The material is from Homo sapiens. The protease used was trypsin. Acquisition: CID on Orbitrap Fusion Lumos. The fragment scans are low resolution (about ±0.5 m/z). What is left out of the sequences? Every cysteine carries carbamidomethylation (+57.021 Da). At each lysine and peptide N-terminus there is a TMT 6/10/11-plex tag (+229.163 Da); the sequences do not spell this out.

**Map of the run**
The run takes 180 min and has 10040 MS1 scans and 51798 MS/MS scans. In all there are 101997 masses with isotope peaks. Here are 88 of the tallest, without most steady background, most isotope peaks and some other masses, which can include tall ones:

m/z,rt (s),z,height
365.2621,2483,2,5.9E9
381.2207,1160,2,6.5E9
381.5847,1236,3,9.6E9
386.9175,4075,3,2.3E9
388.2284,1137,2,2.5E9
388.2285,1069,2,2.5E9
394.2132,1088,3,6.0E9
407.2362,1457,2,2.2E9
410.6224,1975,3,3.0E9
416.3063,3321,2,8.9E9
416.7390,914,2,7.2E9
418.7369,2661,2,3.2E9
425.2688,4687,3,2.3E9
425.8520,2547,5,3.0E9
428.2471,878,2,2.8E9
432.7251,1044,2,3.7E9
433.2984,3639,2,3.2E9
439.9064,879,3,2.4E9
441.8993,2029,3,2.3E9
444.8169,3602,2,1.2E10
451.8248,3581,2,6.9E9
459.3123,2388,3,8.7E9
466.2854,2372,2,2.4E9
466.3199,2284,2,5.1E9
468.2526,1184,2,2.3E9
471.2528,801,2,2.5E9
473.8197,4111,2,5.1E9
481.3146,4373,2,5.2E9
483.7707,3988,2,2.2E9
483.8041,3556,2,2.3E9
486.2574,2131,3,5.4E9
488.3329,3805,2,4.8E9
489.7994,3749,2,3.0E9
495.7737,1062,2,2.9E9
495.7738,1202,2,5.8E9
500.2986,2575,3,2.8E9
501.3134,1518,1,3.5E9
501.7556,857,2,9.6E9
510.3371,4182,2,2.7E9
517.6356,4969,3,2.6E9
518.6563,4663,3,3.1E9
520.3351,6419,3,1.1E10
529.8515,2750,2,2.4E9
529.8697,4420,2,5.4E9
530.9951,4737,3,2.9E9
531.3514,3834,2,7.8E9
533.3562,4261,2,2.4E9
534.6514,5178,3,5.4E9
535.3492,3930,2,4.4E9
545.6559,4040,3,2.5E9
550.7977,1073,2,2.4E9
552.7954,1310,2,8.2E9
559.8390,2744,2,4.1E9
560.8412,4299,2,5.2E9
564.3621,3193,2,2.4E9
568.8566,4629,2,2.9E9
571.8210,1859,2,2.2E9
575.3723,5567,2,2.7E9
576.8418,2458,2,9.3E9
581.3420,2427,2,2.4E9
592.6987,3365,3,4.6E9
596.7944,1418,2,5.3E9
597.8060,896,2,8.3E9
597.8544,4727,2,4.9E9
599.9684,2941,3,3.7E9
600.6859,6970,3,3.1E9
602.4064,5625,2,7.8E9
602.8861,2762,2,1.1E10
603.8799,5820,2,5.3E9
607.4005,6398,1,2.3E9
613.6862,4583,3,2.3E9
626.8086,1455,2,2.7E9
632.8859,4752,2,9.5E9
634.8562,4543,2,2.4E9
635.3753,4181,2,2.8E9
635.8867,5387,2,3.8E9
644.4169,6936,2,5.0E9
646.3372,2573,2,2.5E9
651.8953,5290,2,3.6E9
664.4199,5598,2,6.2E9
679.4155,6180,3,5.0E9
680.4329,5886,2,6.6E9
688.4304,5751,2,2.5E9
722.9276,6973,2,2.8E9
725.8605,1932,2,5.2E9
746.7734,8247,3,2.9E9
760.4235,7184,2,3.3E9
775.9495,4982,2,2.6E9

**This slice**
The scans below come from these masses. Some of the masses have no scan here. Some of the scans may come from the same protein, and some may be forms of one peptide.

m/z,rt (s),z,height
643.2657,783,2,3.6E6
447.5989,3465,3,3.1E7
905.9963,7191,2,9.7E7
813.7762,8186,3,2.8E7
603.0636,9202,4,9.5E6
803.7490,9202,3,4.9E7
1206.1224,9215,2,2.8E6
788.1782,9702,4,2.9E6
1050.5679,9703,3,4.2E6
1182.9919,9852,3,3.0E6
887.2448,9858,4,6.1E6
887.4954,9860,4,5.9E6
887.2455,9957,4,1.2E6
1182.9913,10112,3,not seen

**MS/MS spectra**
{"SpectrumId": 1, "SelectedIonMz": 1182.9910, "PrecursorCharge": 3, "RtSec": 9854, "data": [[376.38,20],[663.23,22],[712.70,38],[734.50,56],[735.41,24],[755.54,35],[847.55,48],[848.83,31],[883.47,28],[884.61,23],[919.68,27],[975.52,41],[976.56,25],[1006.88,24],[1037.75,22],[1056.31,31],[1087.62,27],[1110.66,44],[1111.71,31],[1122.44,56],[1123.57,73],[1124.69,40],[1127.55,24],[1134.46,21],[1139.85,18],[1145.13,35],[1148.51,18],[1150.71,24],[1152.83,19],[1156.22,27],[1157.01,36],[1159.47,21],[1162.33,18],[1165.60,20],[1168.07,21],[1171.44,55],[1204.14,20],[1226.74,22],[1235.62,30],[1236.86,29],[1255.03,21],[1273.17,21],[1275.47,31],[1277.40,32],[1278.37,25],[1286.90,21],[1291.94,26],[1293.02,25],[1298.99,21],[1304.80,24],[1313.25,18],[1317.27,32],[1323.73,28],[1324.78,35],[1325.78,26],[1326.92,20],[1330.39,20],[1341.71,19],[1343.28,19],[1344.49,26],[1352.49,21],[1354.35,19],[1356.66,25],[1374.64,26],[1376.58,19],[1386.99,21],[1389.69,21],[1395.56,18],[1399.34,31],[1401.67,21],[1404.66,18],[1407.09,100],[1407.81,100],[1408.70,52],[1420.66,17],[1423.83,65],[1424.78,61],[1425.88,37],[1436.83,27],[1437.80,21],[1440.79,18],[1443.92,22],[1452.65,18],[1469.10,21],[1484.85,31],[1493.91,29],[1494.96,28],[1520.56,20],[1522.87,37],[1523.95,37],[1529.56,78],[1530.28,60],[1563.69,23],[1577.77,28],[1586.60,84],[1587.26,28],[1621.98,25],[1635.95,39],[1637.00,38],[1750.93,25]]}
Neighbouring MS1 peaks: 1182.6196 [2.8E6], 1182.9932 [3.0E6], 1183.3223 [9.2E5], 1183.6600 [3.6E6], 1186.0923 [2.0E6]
Peaks accounted for:
  376.38 y1
  734.50 y4
  735.41 y4 isotope
  755.54 b5
  847.55 y5
  883.47 b6
  919.68 b16++
  975.52 y6
  976.56 y6 isotope
  1110.66 b9
  1156.22 b21++
  1235.62 y8
  1277.40 b23-H2O++
  1304.80 y9-H2O
  1324.78 b11
  1325.78 b11 isotope
  1407.09 b25++
  1423.83 b12
  1424.78 b12 isotope
  1436.83 y10
  1437.80 y10 isotope
  1493.91 y11
  1494.96 y11 isotope
  1522.87 b13
  1523.95 b13 isotope
  1529.56 b27++
  1621.98 y12
  1635.95 b14
  1637.00 b14 isotope
  1750.93 b15
Proposed peptides:
1) LDLLAQAGVDVVVLDSSQGNSIFQINMIK picked at isotope +1	75%
2) anything else	25%
Source protein: Inosine-5'-monophosphate dehydrogenase 2 (IMPDH2, P12268), if the peptide is right

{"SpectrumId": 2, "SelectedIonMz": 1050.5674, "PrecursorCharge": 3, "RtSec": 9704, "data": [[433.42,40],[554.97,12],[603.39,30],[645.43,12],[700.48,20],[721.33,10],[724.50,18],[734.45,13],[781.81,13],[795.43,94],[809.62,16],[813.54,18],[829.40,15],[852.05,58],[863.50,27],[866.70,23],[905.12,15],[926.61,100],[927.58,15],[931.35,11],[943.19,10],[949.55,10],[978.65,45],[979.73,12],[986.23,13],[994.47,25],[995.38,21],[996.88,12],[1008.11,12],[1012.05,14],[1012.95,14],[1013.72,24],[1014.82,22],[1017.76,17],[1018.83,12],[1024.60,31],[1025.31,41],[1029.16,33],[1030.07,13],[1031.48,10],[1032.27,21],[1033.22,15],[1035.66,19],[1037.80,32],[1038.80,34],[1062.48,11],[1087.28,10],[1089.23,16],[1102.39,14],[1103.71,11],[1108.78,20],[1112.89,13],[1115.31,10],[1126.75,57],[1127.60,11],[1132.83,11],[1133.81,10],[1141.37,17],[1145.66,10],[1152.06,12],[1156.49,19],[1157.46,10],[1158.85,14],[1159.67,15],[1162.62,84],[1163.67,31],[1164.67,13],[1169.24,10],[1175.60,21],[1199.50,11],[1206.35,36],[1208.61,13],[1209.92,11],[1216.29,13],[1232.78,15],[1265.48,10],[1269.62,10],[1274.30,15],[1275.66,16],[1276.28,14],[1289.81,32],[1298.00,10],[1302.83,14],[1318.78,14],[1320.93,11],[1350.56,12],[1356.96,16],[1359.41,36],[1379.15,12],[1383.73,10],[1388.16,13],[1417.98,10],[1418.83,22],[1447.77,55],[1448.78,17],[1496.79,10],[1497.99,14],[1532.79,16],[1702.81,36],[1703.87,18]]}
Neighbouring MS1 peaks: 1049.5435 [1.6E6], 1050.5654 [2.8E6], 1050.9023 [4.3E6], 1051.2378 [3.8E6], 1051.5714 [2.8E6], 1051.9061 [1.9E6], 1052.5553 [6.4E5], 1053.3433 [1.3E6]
Peaks accounted for:
  433.42 y2
  603.39 y4
  700.48 b4
  724.50 y12++
  734.45 y5
  795.43 b12++
  809.62 y14++
  813.54 b5
  852.05 b13++
  863.50 y6
  866.70 y15++
  926.61 b6
  927.58 b6 isotope
  931.35 y16++
  978.65 y7
  979.73 y7 isotope
  1013.72 b7
  1112.89 y19++
  1126.75 b8
  1127.60 b8 isotope
  1145.66 y9-NH3
  1162.62 y9
  1163.67 y9 isotope
  1169.24 y20++
  1208.61 b20++
  1274.30 b21++
  1275.66 y10
  1289.81 b9
  1302.83 b22++
  1318.78 y22++
  1359.41 b23++
  1418.83 b10
  1447.77 y12
  1448.78 y12 isotope
  1532.79 b11
Proposed peptides:
1) GLNWLISLYENGIN[Deamidated]GILADEMGLGK	95%
Source protein: SWI/SNF-related matrix-associated actin-dependent regulator of chromatin subfamily A member 5 (SMARCA5, O60264)

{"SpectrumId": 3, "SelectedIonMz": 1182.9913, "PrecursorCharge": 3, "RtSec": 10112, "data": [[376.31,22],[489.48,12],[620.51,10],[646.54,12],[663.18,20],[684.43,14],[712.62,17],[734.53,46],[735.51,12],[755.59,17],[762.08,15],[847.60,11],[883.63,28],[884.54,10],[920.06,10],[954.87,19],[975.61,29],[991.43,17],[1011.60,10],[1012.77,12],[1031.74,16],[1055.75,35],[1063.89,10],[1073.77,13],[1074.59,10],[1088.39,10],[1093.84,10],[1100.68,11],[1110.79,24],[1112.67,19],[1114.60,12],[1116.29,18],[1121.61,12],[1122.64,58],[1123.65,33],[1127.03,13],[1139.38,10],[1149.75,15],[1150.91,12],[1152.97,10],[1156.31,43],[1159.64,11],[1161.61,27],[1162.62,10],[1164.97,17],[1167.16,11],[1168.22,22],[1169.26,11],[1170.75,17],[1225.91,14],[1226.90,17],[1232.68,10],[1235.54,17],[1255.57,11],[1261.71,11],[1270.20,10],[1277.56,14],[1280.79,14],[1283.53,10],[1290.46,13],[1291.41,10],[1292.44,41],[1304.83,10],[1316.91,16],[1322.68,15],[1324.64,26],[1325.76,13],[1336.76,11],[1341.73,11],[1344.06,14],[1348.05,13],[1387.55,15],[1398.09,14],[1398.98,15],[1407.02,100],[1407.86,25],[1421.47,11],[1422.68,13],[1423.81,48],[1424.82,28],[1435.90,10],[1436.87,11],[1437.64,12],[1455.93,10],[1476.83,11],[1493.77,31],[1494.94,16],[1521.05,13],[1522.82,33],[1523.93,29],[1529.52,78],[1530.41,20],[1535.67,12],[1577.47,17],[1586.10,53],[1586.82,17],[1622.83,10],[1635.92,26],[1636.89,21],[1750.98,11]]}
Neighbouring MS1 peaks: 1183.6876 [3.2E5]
Peaks accounted for:
  376.31 y1
  489.48 y2
  620.51 y3
  684.43 b4
  734.53 y4
  735.51 y4 isotope
  755.59 b5
  847.60 y5
  883.63 b6
  884.54 b6 isotope
  975.61 y6
  1011.60 b8
  1012.77 y16++
  1055.75 b19++
  1110.79 b9
  1112.67 b20++
  1122.64 y7
  1123.65 y7 isotope
  1156.31 b21++
  1235.54 y8
  1322.68 y9
  1324.64 b11
  1325.76 b11 isotope
  1407.02 b25++
  1423.81 b12
  1424.82 b12 isotope
  1436.87 y10
  1476.83 y11-NH3
  1493.77 y11
  1494.94 y11 isotope
  1522.82 b13
  1523.93 b13 isotope
  1529.52 b27++
  1586.10 b28++
  1635.92 b14
  1636.89 b14 isotope
  1750.98 b15
Proposed peptides:
1) LDLLAQAGVDVVVLDSSQGNSIFQINMIK picked at isotope +1	98%
Source protein: Inosine-5'-monophosphate dehydrogenase 2 (IMPDH2, P12268)

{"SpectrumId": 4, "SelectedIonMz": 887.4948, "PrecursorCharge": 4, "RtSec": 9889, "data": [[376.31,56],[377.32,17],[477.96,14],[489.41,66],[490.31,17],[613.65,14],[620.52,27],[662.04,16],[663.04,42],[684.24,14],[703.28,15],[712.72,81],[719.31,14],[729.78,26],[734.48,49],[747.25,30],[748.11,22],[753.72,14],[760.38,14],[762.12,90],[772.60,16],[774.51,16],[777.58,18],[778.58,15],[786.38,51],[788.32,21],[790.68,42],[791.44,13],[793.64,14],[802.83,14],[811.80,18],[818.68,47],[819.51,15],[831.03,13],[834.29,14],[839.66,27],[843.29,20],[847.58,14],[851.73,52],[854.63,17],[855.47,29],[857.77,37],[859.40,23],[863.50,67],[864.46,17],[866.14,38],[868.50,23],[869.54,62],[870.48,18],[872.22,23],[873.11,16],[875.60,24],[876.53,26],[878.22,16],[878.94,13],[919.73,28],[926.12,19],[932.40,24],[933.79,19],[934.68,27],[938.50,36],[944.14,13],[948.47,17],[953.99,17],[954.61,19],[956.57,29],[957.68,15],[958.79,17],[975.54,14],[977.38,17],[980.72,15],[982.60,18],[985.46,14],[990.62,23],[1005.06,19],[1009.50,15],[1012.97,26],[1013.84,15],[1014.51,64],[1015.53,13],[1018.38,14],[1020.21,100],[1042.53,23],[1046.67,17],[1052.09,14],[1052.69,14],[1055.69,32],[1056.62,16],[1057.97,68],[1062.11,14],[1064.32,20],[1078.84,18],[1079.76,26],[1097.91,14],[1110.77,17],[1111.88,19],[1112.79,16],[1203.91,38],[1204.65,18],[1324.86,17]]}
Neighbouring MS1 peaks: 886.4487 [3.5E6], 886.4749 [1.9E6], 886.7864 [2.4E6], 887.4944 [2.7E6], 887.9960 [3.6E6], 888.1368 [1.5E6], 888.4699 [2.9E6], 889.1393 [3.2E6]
Peaks accounted for:
  376.31 y1
  377.32 y1 isotope
  489.41 y2
  490.31 y2 isotope
  620.52 y3
  734.48 y4
  818.68 b14++
  847.58 y5
  919.73 b16++
  954.61 b7
  975.54 y6
  1055.69 b19++
  1062.11 y17++
  1110.77 b9
  1111.88 y18++
  1203.91 b22-H2O++
  1324.86 b11
Proposed peptides:
1) LDLLAQAGVDVVVLDSSQGNSIFQINMIK picked at isotope +1	75%
2) LDLLAQAGVDVVVLDSSQGN[Deamidated]SIFQINMIK	10%
3) anything else	15%
Source protein: Inosine-5'-monophosphate dehydrogenase 2 (IMPDH2, P12268)

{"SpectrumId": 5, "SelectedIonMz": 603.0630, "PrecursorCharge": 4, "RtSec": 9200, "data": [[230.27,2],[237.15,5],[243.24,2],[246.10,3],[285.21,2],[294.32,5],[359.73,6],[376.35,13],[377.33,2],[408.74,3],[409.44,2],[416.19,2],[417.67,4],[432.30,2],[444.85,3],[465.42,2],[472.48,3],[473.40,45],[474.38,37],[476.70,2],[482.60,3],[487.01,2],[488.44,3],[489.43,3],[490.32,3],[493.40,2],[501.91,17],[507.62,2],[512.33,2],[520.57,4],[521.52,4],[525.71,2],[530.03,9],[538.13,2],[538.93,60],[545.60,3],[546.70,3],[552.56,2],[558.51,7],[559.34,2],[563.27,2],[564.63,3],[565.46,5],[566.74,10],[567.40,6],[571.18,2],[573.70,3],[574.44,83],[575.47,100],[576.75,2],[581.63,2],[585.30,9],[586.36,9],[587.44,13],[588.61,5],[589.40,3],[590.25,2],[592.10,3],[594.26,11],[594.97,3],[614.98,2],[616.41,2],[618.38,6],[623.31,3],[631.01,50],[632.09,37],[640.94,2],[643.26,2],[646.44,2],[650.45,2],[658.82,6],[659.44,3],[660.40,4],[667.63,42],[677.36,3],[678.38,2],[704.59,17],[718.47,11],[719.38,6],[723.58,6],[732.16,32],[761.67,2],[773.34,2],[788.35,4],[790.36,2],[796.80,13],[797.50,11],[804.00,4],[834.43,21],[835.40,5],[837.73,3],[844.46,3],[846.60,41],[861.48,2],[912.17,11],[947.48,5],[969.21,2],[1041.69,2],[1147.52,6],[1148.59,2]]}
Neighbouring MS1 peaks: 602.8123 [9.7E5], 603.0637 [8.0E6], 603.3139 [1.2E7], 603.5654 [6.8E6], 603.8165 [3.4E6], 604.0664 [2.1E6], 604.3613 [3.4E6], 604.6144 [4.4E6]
Peaks accounted for:
  376.35 y1
  377.33 y1 isotope
  444.85 y6++
  473.40 y2
  489.43 b3
  501.91 y7++
  538.93 b8++
  574.44 b9++
  575.47 y8++
  587.44 y3
  588.61 y3 isotope
  618.38 b4
  631.01 b10++
  667.63 y10++
  704.59 b11++
  718.47 y4
  732.16 y11++
  796.80 b13++
  834.43 b6
  835.40 b6 isotope
  912.17 b15++
  947.48 b7
  1147.52 b9
  1148.59 b9 isotope
Proposed peptides:
1) GDSETDLEALFNAVMNPK	99%
Source protein: Transcriptional coactivator YAP1 (YAP1, P46937)

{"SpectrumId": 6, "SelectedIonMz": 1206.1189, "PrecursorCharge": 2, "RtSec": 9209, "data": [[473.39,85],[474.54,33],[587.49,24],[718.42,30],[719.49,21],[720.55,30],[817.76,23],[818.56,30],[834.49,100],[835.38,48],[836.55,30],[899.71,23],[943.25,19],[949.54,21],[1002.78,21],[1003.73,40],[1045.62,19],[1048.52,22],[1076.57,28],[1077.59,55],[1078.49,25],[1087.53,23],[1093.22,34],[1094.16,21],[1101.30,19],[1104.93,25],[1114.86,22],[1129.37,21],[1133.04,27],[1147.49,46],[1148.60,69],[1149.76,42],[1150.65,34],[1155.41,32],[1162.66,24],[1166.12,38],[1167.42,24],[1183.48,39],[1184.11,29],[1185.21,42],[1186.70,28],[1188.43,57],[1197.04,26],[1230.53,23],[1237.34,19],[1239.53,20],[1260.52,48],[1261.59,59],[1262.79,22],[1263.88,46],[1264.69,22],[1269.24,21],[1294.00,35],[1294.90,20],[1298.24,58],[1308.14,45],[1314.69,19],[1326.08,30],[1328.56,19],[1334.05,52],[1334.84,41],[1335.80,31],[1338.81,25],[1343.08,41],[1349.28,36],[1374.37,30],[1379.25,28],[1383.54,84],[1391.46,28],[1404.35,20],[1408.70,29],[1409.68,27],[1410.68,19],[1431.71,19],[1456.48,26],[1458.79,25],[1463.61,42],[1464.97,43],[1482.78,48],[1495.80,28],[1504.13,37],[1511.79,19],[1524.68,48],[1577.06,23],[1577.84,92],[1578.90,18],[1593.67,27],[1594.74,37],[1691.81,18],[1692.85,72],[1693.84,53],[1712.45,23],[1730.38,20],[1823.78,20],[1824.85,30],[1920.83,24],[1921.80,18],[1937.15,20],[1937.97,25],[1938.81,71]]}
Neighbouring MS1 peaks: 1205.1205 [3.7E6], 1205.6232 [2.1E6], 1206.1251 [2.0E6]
Peaks accounted for:
  473.39 y2
  474.54 y2 isotope
  587.49 y3
  718.42 y4
  817.76 y5
  834.49 b6
  835.38 b6 isotope
  1003.73 y7
  1048.52 a8
  1076.57 b8
  1147.49 b9
  1260.52 b10
  1263.88 y9
  1264.69 y9 isotope
  1463.61 y11
  1577.06 y12
  1593.67 b13
  1691.81 y13
  1692.85 b14
  1693.84 b14 isotope
  1823.78 b15
  1920.83 b16-NH3
  1921.80 b16-NH3 isotope
Proposed peptides:
1) GDSETDLEALFN[Deamidated]AVMNPK picked at isotope +1	90%
Source protein: Transcriptional coactivator YAP1 (YAP1, P46937)

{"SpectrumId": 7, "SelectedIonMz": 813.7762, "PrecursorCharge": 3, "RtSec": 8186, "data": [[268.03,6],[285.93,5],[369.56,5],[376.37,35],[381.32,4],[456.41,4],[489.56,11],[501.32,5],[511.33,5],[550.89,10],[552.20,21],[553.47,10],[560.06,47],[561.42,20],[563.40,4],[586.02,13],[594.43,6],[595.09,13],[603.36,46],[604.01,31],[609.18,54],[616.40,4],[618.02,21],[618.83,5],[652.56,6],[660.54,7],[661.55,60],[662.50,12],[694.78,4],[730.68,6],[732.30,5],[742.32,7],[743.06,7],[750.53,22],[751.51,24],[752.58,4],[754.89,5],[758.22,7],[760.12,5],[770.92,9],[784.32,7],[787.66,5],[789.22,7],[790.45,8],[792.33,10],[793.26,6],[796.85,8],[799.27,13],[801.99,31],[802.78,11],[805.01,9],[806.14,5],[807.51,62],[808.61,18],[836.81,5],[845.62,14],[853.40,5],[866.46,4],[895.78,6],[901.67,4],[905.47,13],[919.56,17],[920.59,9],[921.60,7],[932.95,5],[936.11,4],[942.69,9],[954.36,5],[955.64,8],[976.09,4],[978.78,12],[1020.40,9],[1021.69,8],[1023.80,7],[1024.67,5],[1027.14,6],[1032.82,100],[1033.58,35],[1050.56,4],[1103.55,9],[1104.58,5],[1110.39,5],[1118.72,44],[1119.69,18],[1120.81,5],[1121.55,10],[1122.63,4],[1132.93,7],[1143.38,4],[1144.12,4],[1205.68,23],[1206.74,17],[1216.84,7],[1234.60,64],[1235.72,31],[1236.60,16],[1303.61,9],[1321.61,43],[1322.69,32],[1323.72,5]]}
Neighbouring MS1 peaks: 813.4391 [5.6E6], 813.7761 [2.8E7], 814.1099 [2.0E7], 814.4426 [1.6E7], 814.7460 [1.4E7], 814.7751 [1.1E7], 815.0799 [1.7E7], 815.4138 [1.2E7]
Peaks accounted for:
  376.37 y1
  560.06 y8++
  561.42 b8++
  603.36 y3
  618.02 b9++
  661.55 b10++
  750.53 y4
  751.51 b12-H2O++
  790.45 y5-NH3
  792.33 b5
  793.26 b5 isotope
  807.51 y5
  808.61 y5 isotope
  845.62 b14++
  905.47 b6
  920.59 y6
  921.60 y6 isotope
  976.09 b16++
  1020.40 b7
  1021.69 y7
  1032.82 b17++
  1103.55 b8-H2O
  1118.72 y8
  1119.69 y8 isotope
  1121.55 b8
  1122.63 b8 isotope
  1205.68 y9
  1206.74 y9 isotope
  1234.60 b9
  1235.72 b9 isotope
  1303.61 b10-H2O
  1321.61 b10
  1322.69 b10 isotope
Proposed peptides:
1) FNGEDIDTISPTLGFNIK	99%
Source protein: ADP-ribosylation factor-like protein 2 (ARL2, P36404)

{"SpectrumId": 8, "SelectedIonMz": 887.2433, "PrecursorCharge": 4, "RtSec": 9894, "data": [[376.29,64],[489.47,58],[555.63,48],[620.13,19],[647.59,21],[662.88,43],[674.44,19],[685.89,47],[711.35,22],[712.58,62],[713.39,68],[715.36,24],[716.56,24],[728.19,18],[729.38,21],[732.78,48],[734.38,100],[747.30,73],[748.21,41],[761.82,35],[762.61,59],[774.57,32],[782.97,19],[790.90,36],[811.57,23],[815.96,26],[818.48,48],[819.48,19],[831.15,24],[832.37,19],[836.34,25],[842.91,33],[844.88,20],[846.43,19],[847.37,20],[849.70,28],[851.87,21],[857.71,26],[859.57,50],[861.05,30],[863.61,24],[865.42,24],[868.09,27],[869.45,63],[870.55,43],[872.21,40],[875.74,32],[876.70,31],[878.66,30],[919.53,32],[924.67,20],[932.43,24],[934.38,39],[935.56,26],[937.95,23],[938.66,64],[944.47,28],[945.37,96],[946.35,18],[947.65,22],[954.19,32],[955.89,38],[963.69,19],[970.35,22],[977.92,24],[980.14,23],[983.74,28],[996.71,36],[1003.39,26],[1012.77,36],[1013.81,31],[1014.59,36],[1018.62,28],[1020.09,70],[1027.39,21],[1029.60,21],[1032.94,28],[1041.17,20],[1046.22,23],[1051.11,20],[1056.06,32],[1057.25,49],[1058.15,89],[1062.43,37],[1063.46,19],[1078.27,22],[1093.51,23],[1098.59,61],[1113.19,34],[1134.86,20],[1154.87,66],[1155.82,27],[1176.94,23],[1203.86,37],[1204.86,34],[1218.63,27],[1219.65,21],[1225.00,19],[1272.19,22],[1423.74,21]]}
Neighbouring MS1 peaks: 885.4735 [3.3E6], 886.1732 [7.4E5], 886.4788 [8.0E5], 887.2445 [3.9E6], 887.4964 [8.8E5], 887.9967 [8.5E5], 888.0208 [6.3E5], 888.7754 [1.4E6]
Peaks accounted for:
  376.29 y1
  489.47 y2
  734.38 y4
  811.57 y12++
  818.48 b14++
  847.37 y5
  919.53 b16++
  955.89 y15++
  1012.77 y16++
  1027.39 b18++
  1056.06 b19++
  1062.43 y17++
  1203.86 b22-H2O++
  1218.63 y20++ or y8-NH3
  1423.74 b12
Proposed peptides:
1) LDLLAQAGVDVVVLDSSQGNSIFQINMIK	90%
Source protein: Inosine-5'-monophosphate dehydrogenase 2 (IMPDH2, P12268)

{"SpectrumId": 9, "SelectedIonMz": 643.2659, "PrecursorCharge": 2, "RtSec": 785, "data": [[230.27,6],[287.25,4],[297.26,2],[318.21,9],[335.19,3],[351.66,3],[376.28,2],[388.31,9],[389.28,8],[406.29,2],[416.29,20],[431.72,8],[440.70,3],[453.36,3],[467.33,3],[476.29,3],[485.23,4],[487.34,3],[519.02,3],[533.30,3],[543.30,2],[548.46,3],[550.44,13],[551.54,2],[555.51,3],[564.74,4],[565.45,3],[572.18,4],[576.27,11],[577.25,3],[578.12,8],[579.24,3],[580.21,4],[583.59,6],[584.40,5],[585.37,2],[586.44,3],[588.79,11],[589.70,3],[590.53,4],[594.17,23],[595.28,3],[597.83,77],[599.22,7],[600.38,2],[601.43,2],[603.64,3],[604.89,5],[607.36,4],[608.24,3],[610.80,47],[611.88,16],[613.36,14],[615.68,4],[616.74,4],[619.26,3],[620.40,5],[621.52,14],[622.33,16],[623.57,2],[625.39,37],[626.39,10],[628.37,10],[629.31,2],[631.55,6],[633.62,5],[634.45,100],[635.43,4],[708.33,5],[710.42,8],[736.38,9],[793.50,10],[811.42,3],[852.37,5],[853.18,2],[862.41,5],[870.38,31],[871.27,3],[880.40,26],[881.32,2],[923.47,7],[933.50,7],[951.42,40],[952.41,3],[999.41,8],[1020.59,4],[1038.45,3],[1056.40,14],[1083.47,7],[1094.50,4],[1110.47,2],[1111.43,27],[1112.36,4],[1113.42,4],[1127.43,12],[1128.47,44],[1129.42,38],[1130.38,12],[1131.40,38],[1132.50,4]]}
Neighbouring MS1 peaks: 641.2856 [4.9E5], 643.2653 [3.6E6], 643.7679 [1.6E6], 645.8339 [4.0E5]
Peaks accounted for:
  287.25 b1
  318.21 y2-NH3
  335.19 y2
  388.31 a2
  406.29 y3
  416.29 b2
  476.29 y4-NH3
  533.30 y5-NH3
  550.44 y5
  551.54 y5 isotope
  576.27 b3
  577.25 b3 isotope
  634.45 parent-H2O++
  710.42 y6
  736.38 b4
  793.50 b5
  862.41 b6-H2O
  870.38 y7
  871.27 y7 isotope
  880.40 b6
  881.32 b6 isotope
  923.47 a7
  933.50 b7-H2O
  951.42 b7
  952.41 b7 isotope
  999.41 y8
  1111.43 b8
  1112.36 b8 isotope
Proposed peptides:
1) GECCGSACR	99%
Source protein: Uncharacterized protein C1orf53 (C1orf53, Q5VUE5)

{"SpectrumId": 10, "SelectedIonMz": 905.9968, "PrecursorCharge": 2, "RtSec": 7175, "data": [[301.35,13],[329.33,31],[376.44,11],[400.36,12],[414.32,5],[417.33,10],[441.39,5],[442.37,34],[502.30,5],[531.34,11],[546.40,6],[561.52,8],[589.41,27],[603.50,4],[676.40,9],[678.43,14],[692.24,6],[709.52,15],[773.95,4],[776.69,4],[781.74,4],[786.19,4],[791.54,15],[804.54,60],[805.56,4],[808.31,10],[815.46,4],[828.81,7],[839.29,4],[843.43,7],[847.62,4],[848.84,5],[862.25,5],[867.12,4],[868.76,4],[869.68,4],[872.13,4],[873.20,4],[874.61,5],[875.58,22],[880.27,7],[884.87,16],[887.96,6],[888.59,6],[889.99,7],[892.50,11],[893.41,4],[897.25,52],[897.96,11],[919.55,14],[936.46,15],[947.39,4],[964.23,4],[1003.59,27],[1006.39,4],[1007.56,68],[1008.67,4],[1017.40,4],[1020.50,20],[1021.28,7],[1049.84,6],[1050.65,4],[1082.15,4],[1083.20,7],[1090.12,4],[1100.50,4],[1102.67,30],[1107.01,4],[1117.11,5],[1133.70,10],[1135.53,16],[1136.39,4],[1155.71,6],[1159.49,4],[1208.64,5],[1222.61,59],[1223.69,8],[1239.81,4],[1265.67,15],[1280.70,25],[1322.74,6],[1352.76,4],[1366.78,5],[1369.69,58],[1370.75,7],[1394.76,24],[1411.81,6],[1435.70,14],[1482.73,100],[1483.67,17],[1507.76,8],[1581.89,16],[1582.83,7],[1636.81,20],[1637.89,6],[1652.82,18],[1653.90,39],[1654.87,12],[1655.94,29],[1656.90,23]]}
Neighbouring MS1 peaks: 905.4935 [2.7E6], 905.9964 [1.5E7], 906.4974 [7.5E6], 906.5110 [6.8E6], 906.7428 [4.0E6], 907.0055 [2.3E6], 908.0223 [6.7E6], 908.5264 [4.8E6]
Peaks accounted for:
  301.35 a1
  329.33 b1
  414.32 a2
  417.33 y3
  442.37 b2
  546.40 y4
  561.52 a3
  589.41 b3
  676.40 b4
  692.24 y5-NH3
  709.52 y5
  804.54 b5
  805.56 b5 isotope
  808.31 y6
  847.62 a6
  875.58 b6
  897.25 parent-H2O++
  897.96 parent-NH3++
  919.55 y7-NH3
  936.46 y7
  1003.59 b7
  1007.56 y8
  1008.67 y8 isotope
  1102.67 b8
  1135.53 y9
  1136.39 y9 isotope
  1222.61 y10
  1223.69 y10 isotope
  1265.67 b9
  1352.76 y11-NH3
  1366.78 a10
  1369.69 y11
  1370.75 y11 isotope
  1394.76 b10
  1482.73 y12
  1483.67 y12 isotope
  1507.76 b11
  1636.81 b12
  1637.89 b12 isotope
Proposed peptides:
1) VLFSQAQVYELER	99%
Source protein: Homeobox protein Nkx-2.4 (NKX2-4, Q9H2Z4) (or a close relative)

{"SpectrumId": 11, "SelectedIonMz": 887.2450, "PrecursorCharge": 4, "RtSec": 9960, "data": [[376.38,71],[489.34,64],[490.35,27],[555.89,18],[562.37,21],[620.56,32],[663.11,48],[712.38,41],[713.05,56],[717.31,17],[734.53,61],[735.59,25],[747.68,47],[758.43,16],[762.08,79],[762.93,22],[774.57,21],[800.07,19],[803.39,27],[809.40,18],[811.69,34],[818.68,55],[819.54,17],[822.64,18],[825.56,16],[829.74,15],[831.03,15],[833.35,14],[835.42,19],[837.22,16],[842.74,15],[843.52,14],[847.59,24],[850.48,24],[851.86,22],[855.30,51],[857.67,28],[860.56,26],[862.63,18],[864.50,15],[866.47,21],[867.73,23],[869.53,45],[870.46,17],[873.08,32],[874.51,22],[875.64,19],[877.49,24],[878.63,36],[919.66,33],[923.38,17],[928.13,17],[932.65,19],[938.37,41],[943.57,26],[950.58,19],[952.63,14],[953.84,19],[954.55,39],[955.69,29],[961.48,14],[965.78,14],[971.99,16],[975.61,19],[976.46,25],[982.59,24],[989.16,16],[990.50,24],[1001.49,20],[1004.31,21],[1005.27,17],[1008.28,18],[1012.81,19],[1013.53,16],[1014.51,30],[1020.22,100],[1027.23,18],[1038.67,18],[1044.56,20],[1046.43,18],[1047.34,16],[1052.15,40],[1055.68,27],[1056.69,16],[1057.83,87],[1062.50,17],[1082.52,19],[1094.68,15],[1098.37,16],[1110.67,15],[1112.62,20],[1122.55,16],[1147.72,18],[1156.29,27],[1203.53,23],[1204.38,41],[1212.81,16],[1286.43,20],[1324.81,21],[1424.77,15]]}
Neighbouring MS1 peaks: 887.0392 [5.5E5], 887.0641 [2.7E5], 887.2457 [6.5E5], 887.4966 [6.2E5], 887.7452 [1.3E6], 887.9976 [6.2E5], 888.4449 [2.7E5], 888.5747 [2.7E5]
Same precursor as scan 8. Recurring here: that scan's b18++, b19++, y1, y2, y4, y5, y12++ and y16++.
Peaks accounted for:
  376.38 y1
  489.34 y2
  490.35 y2 isotope
  620.56 y3
  734.53 y4
  735.59 y4 isotope
  747.68 y11++
  811.69 y12++
  818.68 b14++
  847.59 y5
  855.30 y13++
  919.66 b16++
  954.55 b7
  955.69 b7 isotope
  975.61 y6
  1012.81 y16++
  1027.23 b18++
  1055.68 b19++
  1110.67 b9
  1112.62 b20++
  1122.55 y7
  1156.29 b21++
  1212.81 b22++
  1286.43 b23++
  1324.81 b11
Proposed peptides:
1) LDLLAQAGVDVVVLDSSQGNSIFQINMIK	99%
Source protein: Inosine-5'-monophosphate dehydrogenase 2 (IMPDH2, P12268)

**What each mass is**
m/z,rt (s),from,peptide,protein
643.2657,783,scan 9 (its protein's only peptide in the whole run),GECCGSACR,C1orf53 (rests on one peptide)
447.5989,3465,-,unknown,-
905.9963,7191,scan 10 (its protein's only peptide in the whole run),VLFSQAQVYELER,NKX2-4 (or a close relative) (rests on one peptide)
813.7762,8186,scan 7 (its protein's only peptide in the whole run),FNGEDIDTISPTLGFNIK,ARL2 (rests on one peptide)
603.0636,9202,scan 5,GDSETDLEALFNAVMNPK,YAP1
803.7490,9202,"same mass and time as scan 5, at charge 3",GDSETDLEALFNAVMNPK,YAP1
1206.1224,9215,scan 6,GDSETDLEALFN[Deamidated]AVMNPK picked at isotope +1,YAP1
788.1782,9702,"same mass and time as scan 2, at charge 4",GLNWLISLYENGIN[Deamidated]GILADEMGLGK,SMARCA5
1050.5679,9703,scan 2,GLNWLISLYENGIN[Deamidated]GILADEMGLGK,SMARCA5
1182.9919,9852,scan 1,LDLLAQAGVDVVVLDSSQGNSIFQINMIK picked at isotope +1 (uncertain),"IMPDH2, if the peptide is right"
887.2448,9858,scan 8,LDLLAQAGVDVVVLDSSQGNSIFQINMIK,IMPDH2
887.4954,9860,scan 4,LDLLAQAGVDVVVLDSSQGNSIFQINMIK picked at isotope +1 (modification uncertain),IMPDH2
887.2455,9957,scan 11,LDLLAQAGVDVVVLDSSQGNSIFQINMIK,IMPDH2
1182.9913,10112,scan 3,LDLLAQAGVDVVVLDSSQGNSIFQINMIK picked at isotope +1,IMPDH2